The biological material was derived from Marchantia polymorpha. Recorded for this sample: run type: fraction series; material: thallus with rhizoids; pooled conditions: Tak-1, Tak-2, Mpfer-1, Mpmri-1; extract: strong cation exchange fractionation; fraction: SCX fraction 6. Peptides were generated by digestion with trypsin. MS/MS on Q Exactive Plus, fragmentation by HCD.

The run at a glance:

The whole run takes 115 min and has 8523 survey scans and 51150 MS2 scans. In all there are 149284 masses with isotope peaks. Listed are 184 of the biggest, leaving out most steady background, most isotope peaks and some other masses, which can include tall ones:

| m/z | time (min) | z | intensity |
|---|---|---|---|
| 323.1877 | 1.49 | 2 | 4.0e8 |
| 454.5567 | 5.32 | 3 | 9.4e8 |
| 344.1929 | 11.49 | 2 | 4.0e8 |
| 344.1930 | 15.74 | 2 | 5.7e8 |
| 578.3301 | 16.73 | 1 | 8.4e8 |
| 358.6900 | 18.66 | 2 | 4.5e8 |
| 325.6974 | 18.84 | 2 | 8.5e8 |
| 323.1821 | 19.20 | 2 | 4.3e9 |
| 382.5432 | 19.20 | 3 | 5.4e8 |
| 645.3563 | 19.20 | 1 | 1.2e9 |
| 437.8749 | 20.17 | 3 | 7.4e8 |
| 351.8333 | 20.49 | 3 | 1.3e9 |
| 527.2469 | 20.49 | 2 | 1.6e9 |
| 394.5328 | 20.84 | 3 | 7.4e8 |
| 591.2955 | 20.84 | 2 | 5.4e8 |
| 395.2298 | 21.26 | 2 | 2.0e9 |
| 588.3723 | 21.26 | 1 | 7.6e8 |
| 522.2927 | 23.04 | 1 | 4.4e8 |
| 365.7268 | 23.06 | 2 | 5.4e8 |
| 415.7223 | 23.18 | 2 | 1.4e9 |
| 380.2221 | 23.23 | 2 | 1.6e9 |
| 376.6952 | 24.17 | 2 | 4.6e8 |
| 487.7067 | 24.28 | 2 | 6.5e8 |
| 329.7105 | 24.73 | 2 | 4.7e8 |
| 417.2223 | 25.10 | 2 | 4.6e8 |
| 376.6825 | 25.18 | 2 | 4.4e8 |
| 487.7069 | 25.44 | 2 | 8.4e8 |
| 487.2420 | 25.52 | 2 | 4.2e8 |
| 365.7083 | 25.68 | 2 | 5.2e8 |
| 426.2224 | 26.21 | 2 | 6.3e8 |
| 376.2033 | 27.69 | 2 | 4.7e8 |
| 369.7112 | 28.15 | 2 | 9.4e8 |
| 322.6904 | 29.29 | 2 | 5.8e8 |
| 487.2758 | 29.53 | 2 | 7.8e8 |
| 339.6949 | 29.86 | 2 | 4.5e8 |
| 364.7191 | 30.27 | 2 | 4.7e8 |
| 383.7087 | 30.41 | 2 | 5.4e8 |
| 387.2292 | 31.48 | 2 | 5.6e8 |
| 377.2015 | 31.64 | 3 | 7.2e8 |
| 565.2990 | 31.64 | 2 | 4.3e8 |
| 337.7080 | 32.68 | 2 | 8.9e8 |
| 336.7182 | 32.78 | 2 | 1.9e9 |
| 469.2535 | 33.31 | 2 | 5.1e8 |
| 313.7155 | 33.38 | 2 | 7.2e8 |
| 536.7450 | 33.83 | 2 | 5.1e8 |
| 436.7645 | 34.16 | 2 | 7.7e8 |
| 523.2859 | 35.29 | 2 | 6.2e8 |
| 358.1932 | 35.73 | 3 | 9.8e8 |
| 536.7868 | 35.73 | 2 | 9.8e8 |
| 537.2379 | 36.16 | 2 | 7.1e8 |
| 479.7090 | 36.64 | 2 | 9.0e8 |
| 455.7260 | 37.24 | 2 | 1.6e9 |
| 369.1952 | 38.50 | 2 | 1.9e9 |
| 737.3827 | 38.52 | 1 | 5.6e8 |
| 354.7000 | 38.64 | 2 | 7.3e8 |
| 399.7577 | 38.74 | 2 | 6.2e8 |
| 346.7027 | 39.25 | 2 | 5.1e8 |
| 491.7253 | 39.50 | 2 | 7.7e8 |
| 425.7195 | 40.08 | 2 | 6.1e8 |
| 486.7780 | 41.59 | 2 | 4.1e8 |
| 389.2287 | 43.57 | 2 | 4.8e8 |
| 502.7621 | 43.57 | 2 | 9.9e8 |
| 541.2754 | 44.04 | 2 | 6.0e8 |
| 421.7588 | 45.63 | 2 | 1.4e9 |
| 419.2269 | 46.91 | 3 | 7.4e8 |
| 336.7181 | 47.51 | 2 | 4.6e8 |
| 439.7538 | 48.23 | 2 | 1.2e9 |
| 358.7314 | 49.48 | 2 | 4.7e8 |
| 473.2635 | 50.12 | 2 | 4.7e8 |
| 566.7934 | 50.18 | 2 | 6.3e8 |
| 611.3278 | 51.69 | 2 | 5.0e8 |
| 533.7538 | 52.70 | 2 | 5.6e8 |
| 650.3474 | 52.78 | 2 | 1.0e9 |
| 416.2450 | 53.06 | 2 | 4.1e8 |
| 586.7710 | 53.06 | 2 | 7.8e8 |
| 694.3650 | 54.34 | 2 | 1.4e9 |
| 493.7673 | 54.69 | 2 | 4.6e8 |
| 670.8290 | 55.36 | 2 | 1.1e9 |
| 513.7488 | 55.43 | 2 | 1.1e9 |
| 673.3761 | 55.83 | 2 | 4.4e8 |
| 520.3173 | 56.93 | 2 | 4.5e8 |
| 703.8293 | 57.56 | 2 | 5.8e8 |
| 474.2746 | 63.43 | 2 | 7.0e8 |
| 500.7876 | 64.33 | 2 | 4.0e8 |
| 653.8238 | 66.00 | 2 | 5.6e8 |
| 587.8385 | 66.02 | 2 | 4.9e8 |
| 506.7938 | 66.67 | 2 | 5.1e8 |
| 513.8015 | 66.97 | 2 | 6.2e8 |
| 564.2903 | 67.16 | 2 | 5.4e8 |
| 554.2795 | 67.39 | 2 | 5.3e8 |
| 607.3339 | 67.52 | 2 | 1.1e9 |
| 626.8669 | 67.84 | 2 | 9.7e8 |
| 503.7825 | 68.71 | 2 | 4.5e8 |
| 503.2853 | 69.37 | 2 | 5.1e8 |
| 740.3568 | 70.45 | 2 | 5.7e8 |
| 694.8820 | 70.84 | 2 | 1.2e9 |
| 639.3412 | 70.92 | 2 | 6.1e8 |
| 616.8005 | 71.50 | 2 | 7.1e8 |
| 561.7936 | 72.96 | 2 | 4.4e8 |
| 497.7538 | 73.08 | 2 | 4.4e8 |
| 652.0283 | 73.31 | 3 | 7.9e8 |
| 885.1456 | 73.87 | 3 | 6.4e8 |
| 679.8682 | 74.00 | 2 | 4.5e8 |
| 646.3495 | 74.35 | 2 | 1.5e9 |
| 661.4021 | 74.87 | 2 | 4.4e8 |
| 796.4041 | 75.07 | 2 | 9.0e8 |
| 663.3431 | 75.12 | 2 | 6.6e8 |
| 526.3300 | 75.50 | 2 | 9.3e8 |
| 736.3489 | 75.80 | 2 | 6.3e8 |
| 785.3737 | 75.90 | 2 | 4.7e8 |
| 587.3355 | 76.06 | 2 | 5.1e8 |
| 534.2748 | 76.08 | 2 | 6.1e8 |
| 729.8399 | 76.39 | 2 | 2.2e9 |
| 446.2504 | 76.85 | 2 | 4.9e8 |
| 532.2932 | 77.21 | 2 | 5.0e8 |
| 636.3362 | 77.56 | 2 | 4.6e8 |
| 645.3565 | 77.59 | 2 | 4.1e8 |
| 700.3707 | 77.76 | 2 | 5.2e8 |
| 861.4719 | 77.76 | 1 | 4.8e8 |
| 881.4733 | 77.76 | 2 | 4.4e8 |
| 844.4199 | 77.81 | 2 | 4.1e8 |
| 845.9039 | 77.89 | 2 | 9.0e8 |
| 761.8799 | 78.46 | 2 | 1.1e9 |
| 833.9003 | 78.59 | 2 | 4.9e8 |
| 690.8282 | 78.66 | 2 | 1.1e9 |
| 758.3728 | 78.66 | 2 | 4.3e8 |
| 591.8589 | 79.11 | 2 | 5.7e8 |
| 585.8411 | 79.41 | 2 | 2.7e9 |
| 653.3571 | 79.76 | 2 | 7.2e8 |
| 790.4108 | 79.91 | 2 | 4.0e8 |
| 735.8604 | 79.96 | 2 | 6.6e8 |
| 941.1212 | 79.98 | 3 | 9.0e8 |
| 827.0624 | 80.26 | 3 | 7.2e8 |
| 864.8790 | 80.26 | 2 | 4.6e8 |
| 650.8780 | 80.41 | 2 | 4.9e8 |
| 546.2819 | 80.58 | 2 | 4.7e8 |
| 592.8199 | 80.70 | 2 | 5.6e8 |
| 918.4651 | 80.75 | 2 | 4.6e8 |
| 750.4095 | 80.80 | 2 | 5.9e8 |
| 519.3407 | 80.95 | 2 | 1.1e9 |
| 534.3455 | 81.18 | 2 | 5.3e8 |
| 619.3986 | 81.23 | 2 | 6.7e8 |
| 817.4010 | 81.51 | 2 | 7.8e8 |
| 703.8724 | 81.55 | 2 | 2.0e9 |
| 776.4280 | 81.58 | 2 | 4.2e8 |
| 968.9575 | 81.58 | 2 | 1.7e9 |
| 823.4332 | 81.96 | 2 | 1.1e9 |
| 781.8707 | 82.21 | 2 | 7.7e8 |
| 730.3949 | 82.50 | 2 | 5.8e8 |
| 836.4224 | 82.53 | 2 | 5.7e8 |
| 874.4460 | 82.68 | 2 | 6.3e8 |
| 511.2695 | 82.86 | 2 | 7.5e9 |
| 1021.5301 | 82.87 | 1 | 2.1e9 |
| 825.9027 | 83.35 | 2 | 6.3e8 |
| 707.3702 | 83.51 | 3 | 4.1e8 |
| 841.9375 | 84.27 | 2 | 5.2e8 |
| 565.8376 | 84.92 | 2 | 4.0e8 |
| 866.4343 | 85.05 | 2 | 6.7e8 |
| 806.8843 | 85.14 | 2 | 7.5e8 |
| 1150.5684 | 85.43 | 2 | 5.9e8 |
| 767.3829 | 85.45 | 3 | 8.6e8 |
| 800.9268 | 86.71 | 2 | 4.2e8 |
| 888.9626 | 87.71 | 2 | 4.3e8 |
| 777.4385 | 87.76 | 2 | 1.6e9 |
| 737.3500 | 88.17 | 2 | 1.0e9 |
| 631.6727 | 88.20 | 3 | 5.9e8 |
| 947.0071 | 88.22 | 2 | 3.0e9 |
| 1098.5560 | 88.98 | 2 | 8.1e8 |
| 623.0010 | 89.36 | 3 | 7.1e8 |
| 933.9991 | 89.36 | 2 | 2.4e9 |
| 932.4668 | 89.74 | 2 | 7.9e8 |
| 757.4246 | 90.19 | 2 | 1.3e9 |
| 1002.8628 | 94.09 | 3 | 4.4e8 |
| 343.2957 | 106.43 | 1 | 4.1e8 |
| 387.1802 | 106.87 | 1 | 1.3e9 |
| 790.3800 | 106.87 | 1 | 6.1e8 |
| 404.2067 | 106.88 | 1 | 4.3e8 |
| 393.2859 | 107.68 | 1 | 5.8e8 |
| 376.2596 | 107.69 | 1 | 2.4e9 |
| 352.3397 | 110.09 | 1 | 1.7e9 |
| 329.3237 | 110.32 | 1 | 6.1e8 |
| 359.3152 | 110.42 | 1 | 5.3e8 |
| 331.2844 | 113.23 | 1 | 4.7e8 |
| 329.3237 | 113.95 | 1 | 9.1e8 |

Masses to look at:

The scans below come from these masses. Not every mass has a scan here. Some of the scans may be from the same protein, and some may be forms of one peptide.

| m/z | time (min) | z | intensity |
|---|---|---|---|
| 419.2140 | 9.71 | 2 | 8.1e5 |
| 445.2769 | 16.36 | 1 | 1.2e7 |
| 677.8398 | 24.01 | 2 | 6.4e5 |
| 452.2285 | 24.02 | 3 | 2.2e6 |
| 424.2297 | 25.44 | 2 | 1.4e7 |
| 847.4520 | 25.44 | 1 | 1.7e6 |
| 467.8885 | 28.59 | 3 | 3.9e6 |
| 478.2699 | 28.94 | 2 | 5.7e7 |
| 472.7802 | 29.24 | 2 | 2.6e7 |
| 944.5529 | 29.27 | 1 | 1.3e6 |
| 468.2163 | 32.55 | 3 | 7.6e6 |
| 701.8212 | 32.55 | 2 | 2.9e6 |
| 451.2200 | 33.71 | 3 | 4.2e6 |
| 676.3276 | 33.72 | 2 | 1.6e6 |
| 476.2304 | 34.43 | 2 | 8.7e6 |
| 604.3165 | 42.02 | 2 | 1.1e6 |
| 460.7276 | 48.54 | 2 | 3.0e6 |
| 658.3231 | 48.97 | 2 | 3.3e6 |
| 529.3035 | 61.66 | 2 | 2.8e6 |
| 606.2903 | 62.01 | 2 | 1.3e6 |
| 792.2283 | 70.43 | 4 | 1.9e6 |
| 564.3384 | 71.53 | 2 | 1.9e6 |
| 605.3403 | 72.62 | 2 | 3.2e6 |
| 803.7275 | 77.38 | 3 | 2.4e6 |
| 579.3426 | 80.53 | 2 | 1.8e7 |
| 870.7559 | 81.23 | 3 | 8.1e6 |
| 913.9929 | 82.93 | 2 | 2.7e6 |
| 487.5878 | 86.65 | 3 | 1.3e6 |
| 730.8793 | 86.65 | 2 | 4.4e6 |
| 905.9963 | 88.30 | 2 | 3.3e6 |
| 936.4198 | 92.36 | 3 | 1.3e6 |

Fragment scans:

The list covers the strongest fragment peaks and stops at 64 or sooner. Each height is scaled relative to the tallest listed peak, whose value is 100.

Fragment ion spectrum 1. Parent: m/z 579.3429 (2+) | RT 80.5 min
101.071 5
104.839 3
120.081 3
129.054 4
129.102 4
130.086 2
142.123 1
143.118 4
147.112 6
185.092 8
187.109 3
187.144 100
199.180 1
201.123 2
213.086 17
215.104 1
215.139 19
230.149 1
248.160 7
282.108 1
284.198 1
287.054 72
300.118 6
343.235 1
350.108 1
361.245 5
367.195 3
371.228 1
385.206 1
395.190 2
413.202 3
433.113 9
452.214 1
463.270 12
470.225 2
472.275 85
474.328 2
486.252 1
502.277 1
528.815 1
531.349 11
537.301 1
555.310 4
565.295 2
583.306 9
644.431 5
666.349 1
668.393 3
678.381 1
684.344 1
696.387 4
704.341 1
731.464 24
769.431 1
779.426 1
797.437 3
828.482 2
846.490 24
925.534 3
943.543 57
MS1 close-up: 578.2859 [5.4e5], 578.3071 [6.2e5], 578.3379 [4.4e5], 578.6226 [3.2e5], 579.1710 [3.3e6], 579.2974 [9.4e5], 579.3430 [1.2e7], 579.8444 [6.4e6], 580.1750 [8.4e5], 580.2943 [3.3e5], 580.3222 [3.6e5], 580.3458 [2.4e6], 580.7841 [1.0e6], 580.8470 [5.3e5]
Peaks accounted for:
147.112 → y1 +K
248.160 → y2 +T
361.245 → y3 +L
474.328 → y4 +L
531.349 → y5 +G
644.431 → y6 +L
731.464 → y7 +S
846.490 → y8 +D
943.543 → y9 +P
472.275 → y9++
528.815 → y10++ +L
215.139 → b2 +TL
797.437 → b8
129.102 → y1-H2O
130.086 → y1-NH3
230.149 → y2-H2O
343.235 → y3-H2O
828.482 → y8-H2O
925.534 → y9-H2O
463.270 → y9-H2O++
666.349 → b7-H2O
779.426 → b8-H2O
187.144 → a2
284.198 → a3
185.092 → internal PD-CO
201.123 → internal SL
213.086 → internal PD
282.108 → internal PDS-H2O
300.118 → internal PDS
371.228 → internal SLGL
413.202 → internal LPDS
470.225 → internal PDSLG
583.306 → internal PDSLGL
Candidates: {"TLPDSLGLLTK": "near certain"}
Protein: Uncharacterized protein (AXG93_1335s1320, A0A176W693)

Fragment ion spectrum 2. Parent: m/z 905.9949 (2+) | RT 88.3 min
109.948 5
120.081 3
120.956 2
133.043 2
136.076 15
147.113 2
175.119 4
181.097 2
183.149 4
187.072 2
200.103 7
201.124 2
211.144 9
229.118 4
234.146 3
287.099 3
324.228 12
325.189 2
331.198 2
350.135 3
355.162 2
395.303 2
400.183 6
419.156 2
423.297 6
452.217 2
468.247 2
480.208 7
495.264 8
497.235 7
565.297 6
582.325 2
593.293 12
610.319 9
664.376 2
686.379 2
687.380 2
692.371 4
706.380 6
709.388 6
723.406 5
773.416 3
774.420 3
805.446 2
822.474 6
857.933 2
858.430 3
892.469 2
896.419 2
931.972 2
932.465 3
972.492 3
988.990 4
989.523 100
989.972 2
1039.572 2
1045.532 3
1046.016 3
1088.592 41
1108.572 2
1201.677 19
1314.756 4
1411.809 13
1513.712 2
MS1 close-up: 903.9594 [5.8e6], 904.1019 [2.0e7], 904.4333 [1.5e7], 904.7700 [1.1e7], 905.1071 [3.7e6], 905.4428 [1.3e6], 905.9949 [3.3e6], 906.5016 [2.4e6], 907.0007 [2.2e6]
Peaks accounted for:
175.119 → y1 +R
664.376 → y5
892.469 → y7 +PM
989.523 → y8 +P
495.264 → y8++
1088.592 → y9 +V
1201.677 → y10 +I
1314.756 → y11 +L
1411.809 → y12 +P
229.118 → b2 +ID
400.183 → b4 +GN
497.235 → b5 +P
610.319 → b6 +L
723.406 → b7 +I
822.474 → b8 +V
972.492 → y8-NH3
480.208 → b5-NH3
593.293 → b6-NH3
706.380 → b7-NH3
805.446 → b8-NH3
201.124 → a2
582.325 → a6
183.149 → internal PL-CO
211.144 → internal PL
287.099 → internal DGN
324.228 → internal PLI
325.189 → internal NPL
423.297 → internal PLIV
136.076 → immonium Y
Candidates: {"IDGNPLIVPPMYVVQR": "near certain"}
Protein: Uncharacterized protein (AXG93_1335s1320, A0A176W693)

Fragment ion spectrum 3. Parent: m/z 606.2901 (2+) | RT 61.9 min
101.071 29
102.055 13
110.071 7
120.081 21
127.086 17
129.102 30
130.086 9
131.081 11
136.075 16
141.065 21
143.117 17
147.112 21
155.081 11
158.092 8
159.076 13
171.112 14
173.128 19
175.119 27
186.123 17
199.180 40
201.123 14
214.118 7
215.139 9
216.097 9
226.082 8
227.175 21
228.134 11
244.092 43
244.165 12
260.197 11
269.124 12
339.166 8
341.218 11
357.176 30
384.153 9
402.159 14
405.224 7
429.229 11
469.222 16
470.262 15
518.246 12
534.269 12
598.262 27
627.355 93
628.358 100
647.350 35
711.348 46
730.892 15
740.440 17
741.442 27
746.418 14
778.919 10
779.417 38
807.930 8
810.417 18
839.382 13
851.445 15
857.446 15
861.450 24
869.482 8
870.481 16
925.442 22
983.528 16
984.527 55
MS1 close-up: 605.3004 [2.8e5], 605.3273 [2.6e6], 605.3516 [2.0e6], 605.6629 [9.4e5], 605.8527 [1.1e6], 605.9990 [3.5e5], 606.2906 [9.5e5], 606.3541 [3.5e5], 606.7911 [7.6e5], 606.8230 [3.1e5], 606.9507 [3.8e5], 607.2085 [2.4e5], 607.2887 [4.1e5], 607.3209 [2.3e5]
Peaks accounted for:
175.119 → y1 +R
469.222 → y3 +FM[Oxidation]
598.262 → y4 +E
711.348 → y5 +L
810.417 → y6 +V
925.442 → y7 +D
159.076 → b2 +GT
402.159 → b4 +QD
158.092 → y1-NH3
405.224 → y3-CH4SO
534.269 → y4-CH4SO
647.350 → y5-CH4SO
746.418 → y6-CH4SO
861.450 → y7-CH4SO
518.246 → y8-H2O++
141.065 → b2-H2O
269.124 → b3-H2O
384.153 → b4-H2O
131.081 → a2
101.071 → immonium Q
102.055 → immonium E
120.081 → immonium F
Candidates: {"GTQDVLEFM[Oxidation]R": "near certain"}
Protein: Uncharacterized protein (AXG93_1335s1320, A0A176W693)

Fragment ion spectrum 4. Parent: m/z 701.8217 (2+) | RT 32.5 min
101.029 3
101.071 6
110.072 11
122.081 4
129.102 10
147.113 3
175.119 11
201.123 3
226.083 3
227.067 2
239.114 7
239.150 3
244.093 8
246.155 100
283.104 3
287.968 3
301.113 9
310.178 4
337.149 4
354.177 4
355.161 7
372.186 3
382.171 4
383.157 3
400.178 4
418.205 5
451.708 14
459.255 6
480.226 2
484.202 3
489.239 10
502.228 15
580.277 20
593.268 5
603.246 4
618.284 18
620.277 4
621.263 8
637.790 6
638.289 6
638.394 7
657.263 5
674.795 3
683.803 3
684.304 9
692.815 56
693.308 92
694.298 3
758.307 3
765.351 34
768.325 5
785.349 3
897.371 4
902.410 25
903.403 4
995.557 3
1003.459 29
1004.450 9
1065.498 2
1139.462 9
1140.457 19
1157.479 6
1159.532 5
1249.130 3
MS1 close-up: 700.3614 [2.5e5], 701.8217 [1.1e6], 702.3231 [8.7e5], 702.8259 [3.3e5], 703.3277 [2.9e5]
Peaks accounted for:
175.119 → y1 +R
246.155 → y2 +A
418.205 → y4 +GD
489.239 → y5 +A
618.284 → y6 +E
765.351 → y7 +F
902.410 → y8 +H
451.708 → y8++
1003.459 → y9 +T
502.228 → y9++
1159.532 → y11 +GV
580.277 → y11++
637.790 → y12++ +N[Deamidated]
244.093 → b2 +QN[Deamidated]
301.113 → b3 +G
400.178 → b4 +V
638.289 → b6 +TH
785.349 → b7 +F
1157.479 → b11
226.083 → b2-H2O
227.067 → b2-NH3
283.104 → b3-H2O
382.171 → b4-H2O
383.157 → b4-NH3
484.202 → b5-NH3
620.277 → b6-H2O
621.263 → b6-NH3
768.325 → b7-NH3
897.371 → b8-NH3
1139.462 → b11-H2O
1140.457 → b11-NH3
101.071 → a1
372.186 → a4
692.815 → p-H2O++
693.308 → p-NH3++
201.123 → internal VT
239.114 → internal TH
110.072 → immonium H
Candidates: {"QN[Deamidated]GVTHFEAGDAR": "near certain"}
Protein: Photosystem I reaction center subunit V, chloroplastic (AXG93_698s1270, A0A176VEM1)

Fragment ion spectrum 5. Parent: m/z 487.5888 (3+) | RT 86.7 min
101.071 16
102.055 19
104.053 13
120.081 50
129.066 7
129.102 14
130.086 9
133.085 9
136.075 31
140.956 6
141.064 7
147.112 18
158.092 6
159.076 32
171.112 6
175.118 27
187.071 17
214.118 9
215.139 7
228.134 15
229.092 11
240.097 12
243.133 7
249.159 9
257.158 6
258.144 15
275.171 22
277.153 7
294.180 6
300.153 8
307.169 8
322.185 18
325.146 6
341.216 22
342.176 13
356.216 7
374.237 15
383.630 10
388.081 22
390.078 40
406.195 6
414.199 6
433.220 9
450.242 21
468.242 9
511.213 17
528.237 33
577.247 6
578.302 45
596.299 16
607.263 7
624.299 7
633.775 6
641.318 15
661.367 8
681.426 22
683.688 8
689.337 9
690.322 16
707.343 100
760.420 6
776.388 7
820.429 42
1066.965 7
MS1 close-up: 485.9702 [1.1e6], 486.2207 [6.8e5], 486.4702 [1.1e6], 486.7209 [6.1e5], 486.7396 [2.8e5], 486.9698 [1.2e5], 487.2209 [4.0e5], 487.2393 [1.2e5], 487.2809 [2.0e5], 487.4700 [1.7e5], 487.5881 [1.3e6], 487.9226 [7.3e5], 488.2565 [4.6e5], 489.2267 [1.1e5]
Peaks accounted for:
175.118 → y1 +R
322.185 → y2 +F
450.242 → y3 +Q
578.302 → y4 +Q
707.343 → y5 +E
820.429 → y6 +L
187.071 → b2 +DA
300.153 → b3 +L
414.199 → b4 +N
528.237 → b5 +N
641.318 → b6 +L
158.092 → y1-NH3
433.220 → y3-NH3
689.337 → y5-H2O
690.322 → y5-NH3
511.213 → b5-NH3
624.299 → b6-NH3
159.076 → a2
215.139 → internal LE-CO
228.134 → internal LN
229.092 → internal NN
243.133 → internal LE
341.216 → internal NLL
342.176 → internal LNN
356.216 → internal LLE
101.071 → immonium Q
102.055 → immonium E
120.081 → immonium F
Candidates: {"DALNNLLEQQFR": "near certain"}
Protein: Uncharacterized protein (AXG93_4456s1030, A0A176VSC7)

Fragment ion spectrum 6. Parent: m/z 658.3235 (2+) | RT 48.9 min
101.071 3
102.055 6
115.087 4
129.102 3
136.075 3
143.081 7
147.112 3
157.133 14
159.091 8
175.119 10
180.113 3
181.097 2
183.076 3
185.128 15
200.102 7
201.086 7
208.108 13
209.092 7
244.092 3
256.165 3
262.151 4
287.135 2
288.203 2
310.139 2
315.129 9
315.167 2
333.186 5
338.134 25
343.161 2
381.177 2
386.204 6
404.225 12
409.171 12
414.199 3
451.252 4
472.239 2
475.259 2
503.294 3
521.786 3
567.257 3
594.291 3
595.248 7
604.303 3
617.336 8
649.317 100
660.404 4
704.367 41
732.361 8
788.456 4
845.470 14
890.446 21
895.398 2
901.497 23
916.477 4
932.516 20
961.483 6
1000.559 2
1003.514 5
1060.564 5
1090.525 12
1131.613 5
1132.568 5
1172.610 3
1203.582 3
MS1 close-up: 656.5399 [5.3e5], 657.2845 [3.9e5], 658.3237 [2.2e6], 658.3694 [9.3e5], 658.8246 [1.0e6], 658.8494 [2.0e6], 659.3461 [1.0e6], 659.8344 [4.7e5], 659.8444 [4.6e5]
Peaks accounted for:
175.119 → y1 +R
262.151 → y2 +S
333.186 → y3 +A
404.225 → y4 +A
503.294 → y5 +V
617.336 → y6 +N
704.367 → y7 +S
890.446 → y8 +W
961.483 → y9 +A
1090.525 → y10 +E
594.291 → y11++ +P
472.239 → y9-H2O++
208.108 → b2-H2O
209.092 → b2-NH3
338.134 → b3-NH3
409.171 → b4-NH3
595.248 → b5-NH3
895.398 → b8-NH3
101.071 → a1
649.317 → p-H2O++
115.087 → internal AA-CO
143.081 → internal AA
183.076 → internal EA-H2O
201.086 → internal EA
102.055 → immonium E
159.091 → immonium W
Candidates: {"QPEAWSNVAASR": "near certain"}
Protein: Uncharacterized protein (Mp_1g23280, A0AAF6ATE6)
Further peaks fit a co-eluting peptide: IAESAIQEATQR [z=2] - b2 185.128, y4 475.259, y5 604.303, y6 732.361, y8 916.477, y9 1003.514

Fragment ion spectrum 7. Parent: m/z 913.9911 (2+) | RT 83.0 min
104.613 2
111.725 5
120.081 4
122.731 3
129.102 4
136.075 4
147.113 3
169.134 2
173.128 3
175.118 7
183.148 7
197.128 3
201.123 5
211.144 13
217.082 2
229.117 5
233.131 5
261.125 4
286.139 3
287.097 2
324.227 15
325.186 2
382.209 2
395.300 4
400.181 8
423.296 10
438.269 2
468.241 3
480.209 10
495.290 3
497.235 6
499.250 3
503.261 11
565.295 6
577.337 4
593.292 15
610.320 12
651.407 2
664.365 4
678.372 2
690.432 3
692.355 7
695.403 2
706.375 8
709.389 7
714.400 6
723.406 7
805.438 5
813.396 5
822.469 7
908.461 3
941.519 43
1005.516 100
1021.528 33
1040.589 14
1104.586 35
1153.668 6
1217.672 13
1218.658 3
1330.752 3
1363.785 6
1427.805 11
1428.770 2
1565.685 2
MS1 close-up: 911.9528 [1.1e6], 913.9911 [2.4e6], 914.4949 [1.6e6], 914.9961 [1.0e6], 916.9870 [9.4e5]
Compared with scan 2, this peptide measures about 15.99 Da heavier. Shared peaks include scan 2's b2, b4, b5, b6, b7, b8 and y1. Moved by the same mass, divided by the ion's charge: scan 2's y7 to 908.461, y8 to 1005.516, y8++ to 503.261, y9 to 1104.586, y10 to 1217.672.
Peaks accounted for:
175.118 → y1 +R
908.461 → y7
1005.516 → y8 +P
503.261 → y8++
1104.586 → y9 +V
1217.672 → y10 +I
1330.752 → y11 +L
1427.805 → y12 +P
714.400 → y12++
229.117 → b2 +ID
286.139 → b3 +G
400.181 → b4 +N
497.235 → b5 +P
610.320 → b6 +L
723.406 → b7 +I
822.469 → b8 +V
941.519 → y8-CH4SO
1040.589 → y9-CH4SO
1153.668 → y10-CH4SO
480.209 → b5-NH3
593.292 → b6-NH3
706.375 → b7-NH3
805.438 → b8-NH3
201.123 → a2
695.403 → a7
169.134 → internal VP-CO
183.148 → internal PL-CO
197.128 → internal VP
211.144 → internal PL
287.097 → internal DGN
324.227 → internal PLI
325.186 → internal NPL
382.209 → internal GNPL
423.296 → internal PLIV
438.269 → internal NPLI
136.075 → immonium Y
Candidates: {"IDGNPLIVPPM[Oxidation]YVVQR": "near certain"}
Protein: Uncharacterized protein (AXG93_1335s1320, A0A176W693)

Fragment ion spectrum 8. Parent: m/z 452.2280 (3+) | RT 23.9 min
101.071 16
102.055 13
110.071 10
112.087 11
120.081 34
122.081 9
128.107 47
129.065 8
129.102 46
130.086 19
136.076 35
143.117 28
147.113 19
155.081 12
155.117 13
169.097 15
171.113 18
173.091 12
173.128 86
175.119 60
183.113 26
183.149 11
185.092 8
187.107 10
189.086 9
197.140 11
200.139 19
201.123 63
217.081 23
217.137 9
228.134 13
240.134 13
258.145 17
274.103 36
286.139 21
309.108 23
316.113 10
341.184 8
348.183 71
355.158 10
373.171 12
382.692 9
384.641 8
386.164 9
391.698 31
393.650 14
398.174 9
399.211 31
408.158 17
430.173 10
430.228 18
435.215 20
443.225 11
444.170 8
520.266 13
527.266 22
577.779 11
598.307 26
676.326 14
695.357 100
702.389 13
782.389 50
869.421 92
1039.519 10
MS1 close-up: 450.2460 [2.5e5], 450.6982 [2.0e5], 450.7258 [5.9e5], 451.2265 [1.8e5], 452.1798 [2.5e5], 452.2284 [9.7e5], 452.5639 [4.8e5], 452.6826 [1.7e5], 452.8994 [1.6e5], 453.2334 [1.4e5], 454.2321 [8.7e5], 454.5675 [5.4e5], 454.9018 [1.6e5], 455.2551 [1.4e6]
Peaks accounted for:
175.119 → y1 +R
399.211 → y3 +SH
527.266 → y4 +Q
598.307 → y5 +A
695.357 → y6 +P
348.183 → y6++
782.389 → y7 +S
391.698 → y7++
869.421 → y8 +S
435.215 → y8++
1039.519 → y10 +GL
520.266 → y10++
577.779 → y11++ +D
201.123 → b2 +VT
373.171 → b4 +DG
382.692 → y7-H2O++
183.113 → b2-H2O
355.158 → b4-H2O
173.128 → a2
143.117 → internal GL-CO
169.097 → internal PA
171.113 → internal GL
185.092 → internal SP
189.086 → internal TD-CO
217.081 → internal TD
240.134 → internal GLS-H2O
258.145 → internal GLS
274.103 → internal TDG
286.139 → internal DGL
101.071 → immonium Q
110.071 → immonium H
112.087 → immonium R-NH3
Candidates: {"VTDGLSSPAQSHR": "near certain"}
Protein: Uncharacterized protein (Mp_1g23280, A0AAF6ATE6)

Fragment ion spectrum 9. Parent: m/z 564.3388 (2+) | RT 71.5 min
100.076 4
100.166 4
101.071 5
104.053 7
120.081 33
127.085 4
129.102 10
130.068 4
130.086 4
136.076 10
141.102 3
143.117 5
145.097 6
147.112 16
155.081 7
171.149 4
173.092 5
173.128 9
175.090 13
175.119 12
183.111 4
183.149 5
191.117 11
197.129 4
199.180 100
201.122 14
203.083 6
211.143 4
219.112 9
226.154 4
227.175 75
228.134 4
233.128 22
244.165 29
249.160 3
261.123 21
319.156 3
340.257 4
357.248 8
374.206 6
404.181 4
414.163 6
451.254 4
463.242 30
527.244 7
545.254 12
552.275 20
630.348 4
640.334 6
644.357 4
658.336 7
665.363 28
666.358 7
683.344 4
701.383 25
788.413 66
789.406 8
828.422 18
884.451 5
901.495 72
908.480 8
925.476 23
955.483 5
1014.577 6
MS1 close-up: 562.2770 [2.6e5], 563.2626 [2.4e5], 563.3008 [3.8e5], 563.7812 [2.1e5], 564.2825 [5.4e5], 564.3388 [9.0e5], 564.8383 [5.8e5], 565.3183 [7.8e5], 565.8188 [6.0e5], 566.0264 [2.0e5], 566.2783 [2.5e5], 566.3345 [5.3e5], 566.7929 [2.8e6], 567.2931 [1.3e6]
Peaks accounted for:
147.112 → y1 +K
244.165 → y2 +P
357.248 → y3 +L
644.357 → y6 +SAE
701.383 → y7 +G
788.413 → y8 +S
901.495 → y9 +L
451.254 → y9++
1014.577 → y10 +L
227.175 → b2 +LL
340.257 → b3 +L
129.102 → y1-H2O
130.086 → y1-NH3
226.154 → y2-H2O
199.180 → a2
173.128 → internal LS-CO
183.111 → internal LS-H2O
183.149 → internal LP-CO
201.122 → internal LS
211.143 → internal LP
Candidates: {"LLLSGSAELPK": "near certain"}
Protein: Uncharacterized protein (AXG93_1440s1300, A0A176W1Y5)

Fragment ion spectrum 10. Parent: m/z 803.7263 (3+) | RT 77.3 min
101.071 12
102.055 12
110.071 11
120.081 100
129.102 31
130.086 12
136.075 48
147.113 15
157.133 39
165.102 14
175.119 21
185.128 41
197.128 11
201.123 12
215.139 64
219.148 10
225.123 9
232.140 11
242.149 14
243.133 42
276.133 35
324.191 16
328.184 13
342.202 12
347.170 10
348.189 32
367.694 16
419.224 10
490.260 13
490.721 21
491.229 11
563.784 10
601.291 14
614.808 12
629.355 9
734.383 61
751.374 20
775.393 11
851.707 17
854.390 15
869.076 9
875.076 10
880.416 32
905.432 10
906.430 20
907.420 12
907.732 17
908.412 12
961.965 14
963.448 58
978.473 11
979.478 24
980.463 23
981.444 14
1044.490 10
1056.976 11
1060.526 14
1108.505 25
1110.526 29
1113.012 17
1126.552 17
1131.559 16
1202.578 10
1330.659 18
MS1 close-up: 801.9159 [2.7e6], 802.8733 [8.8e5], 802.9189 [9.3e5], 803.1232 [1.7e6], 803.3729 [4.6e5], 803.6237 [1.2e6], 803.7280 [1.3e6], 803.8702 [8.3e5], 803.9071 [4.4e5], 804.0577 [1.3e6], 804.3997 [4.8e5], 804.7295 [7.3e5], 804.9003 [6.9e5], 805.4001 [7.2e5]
Peaks accounted for:
147.113 → y1 +K
348.189 → y3 +SN
419.224 → y4 +A
490.260 → y5 +A
734.383 → y7 +PF
367.694 → y7++
906.430 → y9 +GD
963.448 → y10 +G
1110.526 → y11 +F
961.965 → y20++
1113.012 → y23++ +SNT
185.128 → b2 +IA
601.291 → b7
614.808 → b13++
129.102 → y1-H2O
130.086 → y1-NH3
157.133 → a2
276.133 → internal AFG
120.081 → immonium F
Candidates: {"IASNTGGKPSLSDAFGGDPFAASNK": "near certain"}
Protein: Uncharacterized protein (Mp_1g23280, A0AAF6ATE6)

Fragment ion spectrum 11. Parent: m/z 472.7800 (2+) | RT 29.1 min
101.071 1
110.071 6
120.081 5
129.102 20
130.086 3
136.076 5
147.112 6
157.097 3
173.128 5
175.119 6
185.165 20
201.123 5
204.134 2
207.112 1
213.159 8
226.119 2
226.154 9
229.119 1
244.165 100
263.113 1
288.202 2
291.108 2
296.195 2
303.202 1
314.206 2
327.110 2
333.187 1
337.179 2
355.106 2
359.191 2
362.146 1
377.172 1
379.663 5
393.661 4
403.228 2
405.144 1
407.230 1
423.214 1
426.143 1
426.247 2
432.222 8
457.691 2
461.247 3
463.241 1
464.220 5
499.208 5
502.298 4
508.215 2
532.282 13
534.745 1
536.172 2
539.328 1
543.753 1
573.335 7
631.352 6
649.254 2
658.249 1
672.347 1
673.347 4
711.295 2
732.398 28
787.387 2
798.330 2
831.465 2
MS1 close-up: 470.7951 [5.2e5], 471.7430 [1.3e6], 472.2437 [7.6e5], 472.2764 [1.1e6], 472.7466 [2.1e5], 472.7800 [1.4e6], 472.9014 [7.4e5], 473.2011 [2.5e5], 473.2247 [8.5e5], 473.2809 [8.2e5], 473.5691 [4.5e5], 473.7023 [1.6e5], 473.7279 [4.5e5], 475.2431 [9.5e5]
Peaks accounted for:
175.119 → y1 +R
333.187 → y3 +TG
461.247 → y4 +Q
532.282 → y5 +A
631.352 → y6 +V
732.398 → y7 +T
831.465 → y8 +V
213.159 → b2 +LV
314.206 → b3 +T
407.230 → y8-H2O++
296.195 → b3-H2O
185.165 → a2
101.071 → immonium Q
Candidates: {"LVTVAQTGR": "near certain"}
Protein: Uncharacterized protein (Mp_1g23280, A0AAF6ATE6)

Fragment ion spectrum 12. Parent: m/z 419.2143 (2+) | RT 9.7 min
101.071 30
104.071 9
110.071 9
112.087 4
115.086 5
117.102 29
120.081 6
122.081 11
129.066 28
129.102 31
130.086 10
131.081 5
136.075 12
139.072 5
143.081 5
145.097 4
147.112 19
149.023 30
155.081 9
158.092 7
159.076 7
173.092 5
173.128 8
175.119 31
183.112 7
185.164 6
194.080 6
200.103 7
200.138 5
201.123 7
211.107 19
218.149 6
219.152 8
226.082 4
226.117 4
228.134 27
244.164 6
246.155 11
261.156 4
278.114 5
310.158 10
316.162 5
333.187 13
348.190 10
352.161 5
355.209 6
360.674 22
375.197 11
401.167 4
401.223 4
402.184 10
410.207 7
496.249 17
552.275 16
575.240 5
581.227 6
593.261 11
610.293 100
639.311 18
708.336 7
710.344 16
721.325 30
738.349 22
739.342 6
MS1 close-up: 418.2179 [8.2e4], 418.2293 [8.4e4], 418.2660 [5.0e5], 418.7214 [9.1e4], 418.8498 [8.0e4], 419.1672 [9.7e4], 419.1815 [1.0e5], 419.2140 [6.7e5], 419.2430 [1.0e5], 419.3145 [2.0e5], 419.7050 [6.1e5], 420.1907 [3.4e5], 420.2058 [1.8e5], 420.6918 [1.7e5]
Peaks accounted for:
175.119 → y1 +R
246.155 → y2 +A
333.187 → y3 +S
496.249 → y4 +Y
610.293 → y5 +N
738.349 → y6 +Q
228.134 → b2 +VQ
158.092 → y1-NH3
316.162 → y3-NH3
593.261 → y5-NH3
721.325 → y6-NH3
360.674 → y6-H2O++
211.107 → b2-NH3
575.240 → b5-NH3
200.138 → a2
410.207 → p-H2O++
131.081 → internal SA-CO
159.076 → internal SA
278.114 → internal NY
101.071 → immonium Q
112.087 → immonium R-NH3
136.075 → immonium Y
Candidates: {"VQNYSAR": "near certain"}
Protein: Uncharacterized protein (AXG93_4456s1030, A0A176VSC7)

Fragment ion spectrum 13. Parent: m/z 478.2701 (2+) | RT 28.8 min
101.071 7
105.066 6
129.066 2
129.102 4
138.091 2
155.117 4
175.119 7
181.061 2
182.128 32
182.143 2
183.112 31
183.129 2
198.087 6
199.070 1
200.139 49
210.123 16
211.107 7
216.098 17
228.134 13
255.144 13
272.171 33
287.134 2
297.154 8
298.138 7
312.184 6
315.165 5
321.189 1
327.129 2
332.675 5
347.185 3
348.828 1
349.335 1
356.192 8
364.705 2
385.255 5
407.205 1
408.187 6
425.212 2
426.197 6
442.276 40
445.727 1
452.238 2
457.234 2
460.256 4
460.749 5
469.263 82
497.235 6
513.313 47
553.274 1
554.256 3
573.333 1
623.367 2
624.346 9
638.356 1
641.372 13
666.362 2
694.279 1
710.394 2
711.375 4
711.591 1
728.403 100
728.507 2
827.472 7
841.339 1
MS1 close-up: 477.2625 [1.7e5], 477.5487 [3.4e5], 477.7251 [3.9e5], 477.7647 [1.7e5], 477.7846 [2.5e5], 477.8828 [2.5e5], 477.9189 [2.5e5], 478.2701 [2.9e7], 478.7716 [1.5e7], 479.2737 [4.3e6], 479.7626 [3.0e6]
Peaks accounted for:
175.119 → y1 +R
272.171 → y2 +P
385.255 → y3 +L
442.276 → y4 +G
513.313 → y5 +A
641.372 → y6 +Q
321.189 → y6++
728.403 → y7 +S
364.705 → y7++
827.472 → y8 +V
228.134 → b2 +QV
315.165 → b3 +S
255.144 → y2-NH3
624.346 → y6-NH3
710.394 → y7-H2O
711.375 → y7-NH3
356.192 → y7-NH3++
210.123 → b2-H2O
211.107 → b2-NH3
297.154 → b3-H2O
298.138 → b3-NH3
425.212 → b4-H2O
426.197 → b4-NH3
497.235 → b5-NH3
553.274 → b6-H2O
554.256 → b6-NH3
666.362 → b7-H2O
101.071 → a1
200.139 → a2
469.263 → p-H2O++
129.066 → internal AG
198.087 → internal SQ-H2O
216.098 → internal SQ
287.134 → internal SQA
Candidates: {"QVSQAGLPR": "near certain"}
Protein: Photosystem I reaction center subunit V, chloroplastic (AXG93_698s1270, A0A176VEM1)

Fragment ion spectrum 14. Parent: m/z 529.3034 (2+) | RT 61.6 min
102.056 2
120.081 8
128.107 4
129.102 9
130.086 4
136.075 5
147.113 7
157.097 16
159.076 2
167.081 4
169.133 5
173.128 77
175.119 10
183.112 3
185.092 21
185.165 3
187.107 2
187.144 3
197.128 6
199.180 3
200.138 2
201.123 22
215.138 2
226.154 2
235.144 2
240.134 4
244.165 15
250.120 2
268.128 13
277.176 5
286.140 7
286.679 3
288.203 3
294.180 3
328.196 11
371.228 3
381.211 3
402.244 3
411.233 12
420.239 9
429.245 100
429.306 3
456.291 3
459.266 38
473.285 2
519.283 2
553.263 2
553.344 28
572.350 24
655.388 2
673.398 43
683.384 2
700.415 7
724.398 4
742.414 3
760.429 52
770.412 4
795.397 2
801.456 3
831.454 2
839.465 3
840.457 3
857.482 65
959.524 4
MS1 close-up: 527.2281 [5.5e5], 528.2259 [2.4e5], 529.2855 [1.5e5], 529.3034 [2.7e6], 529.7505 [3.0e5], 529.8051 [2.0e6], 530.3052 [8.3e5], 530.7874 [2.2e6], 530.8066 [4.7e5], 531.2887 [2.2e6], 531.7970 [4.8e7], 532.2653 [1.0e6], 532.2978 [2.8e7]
Peaks accounted for:
175.119 → y1 +R
288.203 → y2 +L
402.244 → y3 +N
459.266 → y4 +G
572.350 → y5 +I
286.679 → y5++
673.398 → y6 +T
760.429 → y7 +S
857.482 → y8 +P
429.245 → y8++
201.123 → b2 +SL
655.388 → y6-H2O
328.196 → y6-H2O++
742.414 → y7-H2O
839.465 → y8-H2O
840.457 → y8-NH3
420.239 → y8-H2O++
183.112 → b2-H2O
173.128 → a2
157.097 → internal PS-CO
167.081 → internal PS-H2O
185.092 → internal PS
187.144 → internal TI-CO
197.128 → internal TI-H2O
215.138 → internal TI
268.128 → internal PST-H2O
286.140 → internal PST
Candidates: {"SLPSTIGNLR": "near certain"}
Protein: Uncharacterized protein (AXG93_1335s1320, A0A176W693)

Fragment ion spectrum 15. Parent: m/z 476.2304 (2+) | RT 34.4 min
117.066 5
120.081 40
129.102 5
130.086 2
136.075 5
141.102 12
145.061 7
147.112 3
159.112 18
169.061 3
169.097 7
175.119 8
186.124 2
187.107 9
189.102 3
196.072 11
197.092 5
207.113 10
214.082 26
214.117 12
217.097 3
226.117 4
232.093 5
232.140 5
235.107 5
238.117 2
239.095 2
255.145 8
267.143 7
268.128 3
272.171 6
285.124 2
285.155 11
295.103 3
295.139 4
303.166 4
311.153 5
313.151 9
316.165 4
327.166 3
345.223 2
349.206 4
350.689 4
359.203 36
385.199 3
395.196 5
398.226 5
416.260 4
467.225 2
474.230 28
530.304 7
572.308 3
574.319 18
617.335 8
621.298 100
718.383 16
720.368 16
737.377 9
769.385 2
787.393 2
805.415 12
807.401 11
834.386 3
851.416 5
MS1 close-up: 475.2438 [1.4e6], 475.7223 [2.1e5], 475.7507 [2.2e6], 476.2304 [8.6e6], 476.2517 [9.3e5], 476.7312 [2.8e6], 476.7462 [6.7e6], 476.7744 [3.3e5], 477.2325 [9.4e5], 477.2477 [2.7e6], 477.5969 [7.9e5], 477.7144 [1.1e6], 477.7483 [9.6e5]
Peaks accounted for:
175.119 → y1 +R
272.171 → y2 +P
359.203 → y3 +S
474.230 → y4 +D
621.298 → y5 +F
311.153 → y5++
720.368 → y6 +V
807.401 → y7 +S
145.061 → b2 +GS
232.093 → b3 +S
255.145 → y2-NH3
395.196 → y7-H2O++
214.082 → b3-H2O
313.151 → b4-H2O
117.066 → a2
467.225 → p-H2O++
159.112 → internal SV-CO
169.097 → internal SV-H2O
187.107 → internal SV
120.081 → immonium F
Candidates: {"GSSVFDSPR": "near certain"}
Protein: Uncharacterized protein (Mp_1g23280, A0AAF6ATE6)

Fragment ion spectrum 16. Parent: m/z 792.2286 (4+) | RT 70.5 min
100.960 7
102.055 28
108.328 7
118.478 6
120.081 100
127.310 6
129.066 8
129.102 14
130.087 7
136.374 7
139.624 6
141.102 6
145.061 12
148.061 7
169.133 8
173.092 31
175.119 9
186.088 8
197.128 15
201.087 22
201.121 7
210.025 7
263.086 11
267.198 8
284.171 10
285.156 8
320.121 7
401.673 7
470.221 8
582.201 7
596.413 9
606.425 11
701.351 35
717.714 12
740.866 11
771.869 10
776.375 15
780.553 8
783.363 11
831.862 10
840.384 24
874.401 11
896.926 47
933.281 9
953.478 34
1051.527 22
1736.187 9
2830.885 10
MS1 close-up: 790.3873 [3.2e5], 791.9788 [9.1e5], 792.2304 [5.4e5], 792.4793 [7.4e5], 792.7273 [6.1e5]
Peaks accounted for: -
Candidates: not identified

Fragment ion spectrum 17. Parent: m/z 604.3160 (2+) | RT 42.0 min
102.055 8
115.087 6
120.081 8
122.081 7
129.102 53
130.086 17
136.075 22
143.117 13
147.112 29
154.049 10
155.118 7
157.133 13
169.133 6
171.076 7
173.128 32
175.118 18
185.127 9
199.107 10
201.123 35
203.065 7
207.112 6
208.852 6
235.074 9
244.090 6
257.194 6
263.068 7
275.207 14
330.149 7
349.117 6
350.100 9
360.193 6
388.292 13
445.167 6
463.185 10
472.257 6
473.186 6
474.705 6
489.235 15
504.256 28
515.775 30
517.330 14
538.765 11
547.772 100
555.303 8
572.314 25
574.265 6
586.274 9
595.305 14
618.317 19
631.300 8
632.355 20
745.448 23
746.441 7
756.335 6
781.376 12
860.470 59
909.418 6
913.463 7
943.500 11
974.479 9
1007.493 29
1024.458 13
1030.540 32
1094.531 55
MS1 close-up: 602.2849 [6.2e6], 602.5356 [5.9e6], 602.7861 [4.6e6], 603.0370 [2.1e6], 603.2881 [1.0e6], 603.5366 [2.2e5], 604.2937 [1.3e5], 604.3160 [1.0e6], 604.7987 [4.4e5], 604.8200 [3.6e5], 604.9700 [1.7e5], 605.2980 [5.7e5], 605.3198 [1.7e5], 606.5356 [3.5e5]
Peaks accounted for:
147.112 → y1 +K
275.207 → y2 +K
388.292 → y3 +L
517.330 → y4 +E
632.355 → y5 +D
745.448 → y6 +L
860.470 → y7 +D
504.256 → y8++ +M[Oxidation]
1094.531 → y9 +S
547.772 → y9++
201.123 → b2 +IS
463.185 → b4 +M[Oxidation]D
129.102 → y1-H2O
130.086 → y1-NH3
257.194 → y2-H2O
943.500 → y8-CH4SO
472.257 → y8-CH4SO++
1030.540 → y9-CH4SO
515.775 → y9-CH4SO++
538.765 → y9-H2O++
330.149 → b3-H2O
756.335 → b7-CH4SO
173.128 → a2
572.314 → p-CH4SO++
595.305 → p-H2O++
235.074 → internal SM[Oxidation]
263.068 → internal M[Oxidation]D
350.100 → internal SM[Oxidation]D
473.186 → internal DLDE
102.055 → immonium E
Candidates: {"ISM[Oxidation]DLDELKK": "near certain"}
Protein: Uncharacterized protein (Mp_1g23280, A0AAF6ATE6)

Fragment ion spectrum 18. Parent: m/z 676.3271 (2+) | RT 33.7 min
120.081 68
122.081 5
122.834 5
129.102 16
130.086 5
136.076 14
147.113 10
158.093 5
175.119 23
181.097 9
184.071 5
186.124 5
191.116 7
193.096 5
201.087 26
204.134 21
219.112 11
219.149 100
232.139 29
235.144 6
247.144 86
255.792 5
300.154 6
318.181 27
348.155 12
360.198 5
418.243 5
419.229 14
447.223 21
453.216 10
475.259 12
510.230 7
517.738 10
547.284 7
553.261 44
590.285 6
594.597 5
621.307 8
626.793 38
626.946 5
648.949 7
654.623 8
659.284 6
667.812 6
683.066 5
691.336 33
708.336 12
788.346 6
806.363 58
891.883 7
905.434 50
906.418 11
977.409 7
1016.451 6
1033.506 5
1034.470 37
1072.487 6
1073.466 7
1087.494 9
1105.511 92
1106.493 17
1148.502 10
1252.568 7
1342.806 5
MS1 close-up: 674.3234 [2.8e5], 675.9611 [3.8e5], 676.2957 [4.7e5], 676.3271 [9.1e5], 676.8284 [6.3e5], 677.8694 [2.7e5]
Peaks accounted for:
147.113 → y1 +K
204.134 → y2 +G
475.259 → y4 +RD
590.285 → y5 +D
691.336 → y6 +T
806.363 → y7 +D
905.434 → y8 +V
453.216 → y8++
1034.470 → y9 +E
517.738 → y9++
1105.511 → y10 +A
553.261 → y10++
1252.568 → y11 +F
626.793 → y11++
247.144 → b2 +VF
318.181 → b3 +A
447.223 → b4 +E
1033.506 → b9
1148.502 → b10 +D
129.102 → y1-H2O
130.086 → y1-NH3
186.124 → y2-H2O
788.346 → y7-H2O
1087.494 → y10-H2O
1016.451 → b9-NH3
219.149 → a2
419.229 → a4
667.812 → p-NH3++
191.116 → internal FA-CO
201.087 → internal AE
219.112 → internal FA
300.154 → internal AEV
348.155 → internal FAE
120.081 → immonium F
Candidates: {"VFAEVDTDRDGK": "near certain"}
Protein: Uncharacterized protein (Mp_1g23280, A0AAF6ATE6)

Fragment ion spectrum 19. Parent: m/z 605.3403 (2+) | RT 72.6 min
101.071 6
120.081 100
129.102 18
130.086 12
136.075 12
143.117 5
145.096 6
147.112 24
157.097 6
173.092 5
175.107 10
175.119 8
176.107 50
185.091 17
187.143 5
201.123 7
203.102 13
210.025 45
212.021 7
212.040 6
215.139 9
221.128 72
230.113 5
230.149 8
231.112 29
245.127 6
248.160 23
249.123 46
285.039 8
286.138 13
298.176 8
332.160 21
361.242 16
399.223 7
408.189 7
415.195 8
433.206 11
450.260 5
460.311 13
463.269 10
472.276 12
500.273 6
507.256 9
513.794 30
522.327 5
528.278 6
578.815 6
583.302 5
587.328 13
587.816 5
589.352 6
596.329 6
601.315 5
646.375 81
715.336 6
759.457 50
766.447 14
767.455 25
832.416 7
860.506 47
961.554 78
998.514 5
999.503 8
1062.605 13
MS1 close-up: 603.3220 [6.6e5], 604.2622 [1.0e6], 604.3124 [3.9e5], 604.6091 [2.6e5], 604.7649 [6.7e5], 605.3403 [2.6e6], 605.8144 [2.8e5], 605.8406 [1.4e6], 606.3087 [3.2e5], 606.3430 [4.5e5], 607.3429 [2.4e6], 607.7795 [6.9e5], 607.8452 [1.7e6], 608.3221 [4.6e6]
Peaks accounted for:
147.112 → y1 +K
248.160 → y2 +T
361.242 → y3 +I
460.311 → y4 +V
589.352 → y5 +E
646.375 → y6 +G
759.457 → y7 +L
860.506 → y8 +T
961.554 → y9 +T
1062.605 → y10 +T
249.123 → b2 +FT
129.102 → y1-H2O
130.086 → y1-NH3
230.149 → y2-H2O
472.276 → y9-H2O++
231.112 → b2-H2O
332.160 → b3-H2O
433.206 → b4-H2O
221.128 → a2
596.329 → p-H2O++
175.107 → internal TT-CO
185.091 → internal TT-H2O
187.143 → internal TL-CO
203.102 → internal TT
215.139 → internal TL
286.138 → internal GEV
399.223 → internal LGEV
120.081 → immonium F
Candidates: {"FTTTLGEVITK": "near certain"}
Protein: CBS domain-containing protein (AXG93_1154s1490, A0A176WT49)

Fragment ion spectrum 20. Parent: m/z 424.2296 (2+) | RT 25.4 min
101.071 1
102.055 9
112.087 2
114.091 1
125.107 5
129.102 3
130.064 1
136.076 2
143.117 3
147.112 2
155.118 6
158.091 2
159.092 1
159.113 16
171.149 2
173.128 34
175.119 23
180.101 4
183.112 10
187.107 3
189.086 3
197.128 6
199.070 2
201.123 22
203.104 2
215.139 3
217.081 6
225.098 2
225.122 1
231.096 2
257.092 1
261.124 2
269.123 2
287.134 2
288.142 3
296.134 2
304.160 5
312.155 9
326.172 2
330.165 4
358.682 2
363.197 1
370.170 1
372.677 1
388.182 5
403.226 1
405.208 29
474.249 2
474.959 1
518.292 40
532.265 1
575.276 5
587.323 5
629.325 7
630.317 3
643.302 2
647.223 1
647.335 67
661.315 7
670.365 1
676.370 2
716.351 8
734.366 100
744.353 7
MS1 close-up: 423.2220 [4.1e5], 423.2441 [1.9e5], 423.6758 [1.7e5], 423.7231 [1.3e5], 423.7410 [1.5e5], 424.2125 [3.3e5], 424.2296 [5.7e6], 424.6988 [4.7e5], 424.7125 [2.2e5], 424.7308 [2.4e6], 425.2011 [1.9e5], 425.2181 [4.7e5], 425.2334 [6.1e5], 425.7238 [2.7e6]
Peaks accounted for:
175.119 → y1 +R
304.160 → y2 +E
405.208 → y3 +T
518.292 → y4 +I
647.335 → y5 +E
734.366 → y6 +S
201.123 → b2 +LS
330.165 → b3 +E
158.091 → y1-NH3
287.134 → y2-NH3
388.182 → y3-NH3
629.325 → y5-H2O
716.351 → y6-H2O
358.682 → y6-H2O++
183.112 → b2-H2O
312.155 → b3-H2O
173.128 → a2
189.086 → internal SE-CO
197.128 → internal IT-H2O
199.070 → internal SE-H2O
215.139 → internal IT
217.081 → internal SE
231.096 → internal TE
102.055 → immonium E
112.087 → immonium R-NH3
Candidates: {"LSEITER": "near certain"}
Protein: Uncharacterized protein (Mp_1g23280, A0AAF6ATE6)

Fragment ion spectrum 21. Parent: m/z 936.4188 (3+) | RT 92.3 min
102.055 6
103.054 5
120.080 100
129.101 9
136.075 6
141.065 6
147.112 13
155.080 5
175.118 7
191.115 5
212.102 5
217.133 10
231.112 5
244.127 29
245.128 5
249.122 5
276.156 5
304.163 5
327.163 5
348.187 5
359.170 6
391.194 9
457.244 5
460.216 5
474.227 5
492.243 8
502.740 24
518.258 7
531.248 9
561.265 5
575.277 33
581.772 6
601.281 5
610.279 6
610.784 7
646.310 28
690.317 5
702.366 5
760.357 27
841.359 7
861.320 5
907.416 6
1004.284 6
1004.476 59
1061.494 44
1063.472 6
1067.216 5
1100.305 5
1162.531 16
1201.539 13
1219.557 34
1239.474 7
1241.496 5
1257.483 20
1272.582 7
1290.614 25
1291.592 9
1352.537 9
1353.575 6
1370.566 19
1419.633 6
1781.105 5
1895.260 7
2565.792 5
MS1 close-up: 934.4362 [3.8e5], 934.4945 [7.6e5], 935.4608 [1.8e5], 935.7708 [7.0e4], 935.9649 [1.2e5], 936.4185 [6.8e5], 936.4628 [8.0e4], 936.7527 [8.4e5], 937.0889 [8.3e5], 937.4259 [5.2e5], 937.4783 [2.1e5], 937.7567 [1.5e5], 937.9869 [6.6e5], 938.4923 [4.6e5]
Peaks accounted for:
147.112 → y1 +K
276.156 → y2 +E
518.258 → y4 +NQ
575.277 → y5 +G
646.310 → y6 +A
760.357 → y7 +N
907.416 → y8 +F
1004.476 → y9 +P
502.740 → y9++
1061.494 → y10 +G
531.248 → y10++
1162.531 → y11 +T
581.772 → y11++
1219.557 → y12 +G
610.279 → y12++
1290.614 → y13 +A
244.127 → b3 +SGV
391.194 → b4 +F
492.243 → b5 +T
841.359 → b8 +SFD
1257.483 → b12
1370.566 → b13 +L
129.101 → y1-H2O
1201.539 → y12-H2O
601.281 → y12-H2O++
1272.582 → y13-H2O
1419.633 → y14-H2O
474.227 → b5-H2O
561.265 → b6-H2O
1239.474 → b12-H2O
1352.537 → b13-H2O
155.080 → internal GP
217.133 → internal PF-CO
231.112 → internal FT-H2O
245.128 → internal PF
249.122 → internal FT
304.163 → internal GVF
348.187 → internal VFT
359.170 → internal PFN
102.055 → immonium E
120.080 → immonium F
610.784 → y12++ isotope
Candidates: {"SGVFTSFDEGDDLFAGTGPFNAGNQEK": "near certain"}
Protein: Uncharacterized protein (Mp_1g23280, A0AAF6ATE6)

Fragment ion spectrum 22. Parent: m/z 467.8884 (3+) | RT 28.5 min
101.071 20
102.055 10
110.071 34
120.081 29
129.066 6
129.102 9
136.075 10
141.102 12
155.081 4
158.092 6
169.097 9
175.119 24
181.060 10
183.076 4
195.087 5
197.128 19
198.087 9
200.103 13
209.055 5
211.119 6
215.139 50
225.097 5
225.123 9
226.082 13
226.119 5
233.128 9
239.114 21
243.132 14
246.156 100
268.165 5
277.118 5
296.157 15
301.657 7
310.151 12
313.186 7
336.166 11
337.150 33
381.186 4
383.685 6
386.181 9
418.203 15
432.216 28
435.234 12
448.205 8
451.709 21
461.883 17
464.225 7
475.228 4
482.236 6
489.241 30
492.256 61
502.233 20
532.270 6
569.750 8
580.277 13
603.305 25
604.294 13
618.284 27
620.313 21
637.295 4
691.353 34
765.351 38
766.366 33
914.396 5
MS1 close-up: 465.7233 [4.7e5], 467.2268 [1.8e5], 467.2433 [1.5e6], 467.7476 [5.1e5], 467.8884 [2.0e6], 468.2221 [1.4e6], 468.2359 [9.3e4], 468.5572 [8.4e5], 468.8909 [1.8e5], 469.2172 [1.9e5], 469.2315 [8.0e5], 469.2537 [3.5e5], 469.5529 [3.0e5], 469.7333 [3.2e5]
Against scan 4, the neutral mass is about 0.99 Da lighter. Shared peaks include scan 4's y2, y4, y5, y6, y7, y8++, y9++ and y11++.
Peaks accounted for:
175.119 → y1 +R
246.156 → y2 +A
418.203 → y4 +GD
489.241 → y5 +A
618.284 → y6 +E
765.351 → y7 +F
451.709 → y8++ +H
502.233 → y9++ +T
580.277 → y11++ +GV
158.092 → y1-NH3
225.097 → b2-H2O
226.082 → b2-NH3
381.186 → b4-H2O
482.236 → b5-H2O
310.151 → b6-H2O++
766.366 → b7-H2O
383.685 → b7-H2O++
448.205 → b8-H2O++
569.750 → b11-H2O++
101.071 → a1
461.883 → p-H2O+++
129.066 → internal AG
211.119 → internal TH-CO
239.114 → internal TH
277.118 → internal FE
386.181 → internal THF
102.055 → immonium E
110.071 → immonium H
120.081 → immonium F
Candidates: {"QNGVTHFEAGDAR": "near certain"}
Protein: Photosystem I reaction center subunit V, chloroplastic (AXG93_698s1270, A0A176VEM1)
Further peaks fit a co-eluting peptide: ELAQGPYR [z=2] - b2 243.132, y3 435.234, y4 492.256, y5 620.313, y6 691.353

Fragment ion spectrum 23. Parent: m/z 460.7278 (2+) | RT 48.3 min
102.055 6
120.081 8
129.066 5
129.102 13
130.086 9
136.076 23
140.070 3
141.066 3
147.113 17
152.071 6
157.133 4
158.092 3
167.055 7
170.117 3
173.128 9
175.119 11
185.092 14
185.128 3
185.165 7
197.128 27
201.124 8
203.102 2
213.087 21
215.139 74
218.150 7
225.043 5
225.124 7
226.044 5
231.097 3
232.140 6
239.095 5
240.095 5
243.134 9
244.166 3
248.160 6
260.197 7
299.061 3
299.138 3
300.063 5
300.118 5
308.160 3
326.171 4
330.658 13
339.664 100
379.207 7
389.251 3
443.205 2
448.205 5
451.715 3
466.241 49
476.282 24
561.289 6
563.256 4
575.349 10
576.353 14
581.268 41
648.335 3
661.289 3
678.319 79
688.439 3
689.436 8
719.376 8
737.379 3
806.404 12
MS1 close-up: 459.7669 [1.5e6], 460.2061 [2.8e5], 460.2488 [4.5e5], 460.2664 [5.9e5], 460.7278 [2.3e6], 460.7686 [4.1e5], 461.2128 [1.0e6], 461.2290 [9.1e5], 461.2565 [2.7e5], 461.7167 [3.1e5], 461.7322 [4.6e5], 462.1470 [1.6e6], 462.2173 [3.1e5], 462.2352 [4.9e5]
Peaks accounted for:
175.119 → y1 +R
232.140 → y2 +G
379.207 → y3 +F
466.241 → y4 +S
581.268 → y5 +D
678.319 → y6 +P
339.664 → y6++
243.134 → b2 +EL
158.092 → y1-NH3
563.256 → y5-H2O
661.289 → y6-NH3
330.658 → y6-H2O++
225.124 → b2-H2O
102.055 → a1
215.139 → a2
185.092 → internal PD-CO
213.087 → internal PD
300.118 → internal PDS
326.171 → internal LPD
120.081 → immonium F
Candidates: {"ELPDSFGR": "near certain"}
Protein: Uncharacterized protein (AXG93_1335s1320, A0A176W693)
Further peaks fit a co-eluting peptide: ETLVSTLR [z=2] - b2 231.097, y3 389.251, y4 476.282, y5 575.349, y6 688.439

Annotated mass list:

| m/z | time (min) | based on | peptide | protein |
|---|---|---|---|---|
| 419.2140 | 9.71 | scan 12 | VQNYSAR | Uncharacterized protein (A0A176VSC7) |
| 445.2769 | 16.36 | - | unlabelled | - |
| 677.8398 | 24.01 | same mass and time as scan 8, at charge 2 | VTDGLSSPAQSHR | Uncharacterized protein (A0AAF6ATE6) |
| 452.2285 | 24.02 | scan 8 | VTDGLSSPAQSHR | Uncharacterized protein (A0AAF6ATE6) |
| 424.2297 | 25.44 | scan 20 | LSEITER | Uncharacterized protein (A0AAF6ATE6) |
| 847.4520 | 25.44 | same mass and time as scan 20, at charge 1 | LSEITER | Uncharacterized protein (A0AAF6ATE6) |
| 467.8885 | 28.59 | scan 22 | QNGVTHFEAGDAR | Photosystem I reaction center subunit V, chloroplastic (A0A176VEM1) |
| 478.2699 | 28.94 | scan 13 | QVSQAGLPR | Photosystem I reaction center subunit V, chloroplastic (A0A176VEM1) |
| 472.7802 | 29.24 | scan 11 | LVTVAQTGR | Uncharacterized protein (A0AAF6ATE6) |
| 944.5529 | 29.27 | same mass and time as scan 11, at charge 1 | LVTVAQTGR | Uncharacterized protein (A0AAF6ATE6) |
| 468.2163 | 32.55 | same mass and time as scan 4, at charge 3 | QN[Deamidated]GVTHFEAGDAR | Photosystem I reaction center subunit V, chloroplastic (A0A176VEM1) |
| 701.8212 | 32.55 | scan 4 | QN[Deamidated]GVTHFEAGDAR | Photosystem I reaction center subunit V, chloroplastic (A0A176VEM1) |
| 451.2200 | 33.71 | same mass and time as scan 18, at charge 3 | VFAEVDTDRDGK | Uncharacterized protein (A0AAF6ATE6) |
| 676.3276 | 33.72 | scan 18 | VFAEVDTDRDGK | Uncharacterized protein (A0AAF6ATE6) |
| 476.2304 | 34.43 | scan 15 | GSSVFDSPR | Uncharacterized protein (A0AAF6ATE6) |
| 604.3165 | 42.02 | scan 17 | ISM[Oxidation]DLDELKK | Uncharacterized protein (A0AAF6ATE6) |
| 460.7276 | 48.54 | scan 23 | ELPDSFGR | Uncharacterized protein (A0A176W693) |
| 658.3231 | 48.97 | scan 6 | QPEAWSNVAASR | Uncharacterized protein (A0AAF6ATE6) |
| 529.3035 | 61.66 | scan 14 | SLPSTIGNLR | Uncharacterized protein (A0A176W693) |
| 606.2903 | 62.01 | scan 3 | GTQDVLEFM[Oxidation]R | Uncharacterized protein (A0A176W693) |
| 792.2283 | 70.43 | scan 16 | unlabelled | - |
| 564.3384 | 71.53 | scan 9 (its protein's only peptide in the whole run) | LLLSGSAELPK | Uncharacterized protein (A0A176W1Y5) (rests on one peptide) |
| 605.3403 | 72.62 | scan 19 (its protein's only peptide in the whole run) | FTTTLGEVITK | CBS domain-containing protein (A0A176WT49) (rests on one peptide) |
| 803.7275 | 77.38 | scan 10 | IASNTGGKPSLSDAFGGDPFAASNK | Uncharacterized protein (A0AAF6ATE6) |
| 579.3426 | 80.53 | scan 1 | TLPDSLGLLTK | Uncharacterized protein (A0A176W693) |
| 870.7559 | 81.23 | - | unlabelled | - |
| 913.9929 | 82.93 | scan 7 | IDGNPLIVPPM[Oxidation]YVVQR | Uncharacterized protein (A0A176W693) |
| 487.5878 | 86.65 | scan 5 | DALNNLLEQQFR | Uncharacterized protein (A0A176VSC7) |
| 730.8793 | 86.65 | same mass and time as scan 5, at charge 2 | DALNNLLEQQFR | Uncharacterized protein (A0A176VSC7) |
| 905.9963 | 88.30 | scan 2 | IDGNPLIVPPMYVVQR | Uncharacterized protein (A0A176W693) |
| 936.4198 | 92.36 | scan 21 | SGVFTSFDEGDDLFAGTGPFNAGNQEK | Uncharacterized protein (A0AAF6ATE6) |

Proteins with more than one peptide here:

- Scans 1, 2, 3, 7, 14 and 23: 5 peptides of Uncharacterized protein (AXG93_1335s1320, A0A176W693). These scans cover residues 197-207, 290-299, 338-345 and 354-379 of its 464 residues.
- Scans 4, 13 and 22: 2 peptides of Photosystem I reaction center subunit V, chloroplastic (AXG93_698s1270, A0A176VEM1). These scans cover residues 147-168 of its 215 residues.
- Scans 5 and 12: 2 peptides of Uncharacterized protein (AXG93_4456s1030, A0A176VSC7). These scans cover residues 118-124 and 195-206 of its 331 residues.
- Scans 6, 8, 10, 11, 15, 17, 18, 20 and 21: 9 peptides of Uncharacterized protein (Mp_1g23280, A0AAF6ATE6). These scans cover residues 67-75, 240-264, 367-378, 448-459, 596-602, 672-681, 953-965, 1005-1013 and 1099-1125 of its 1135 residues.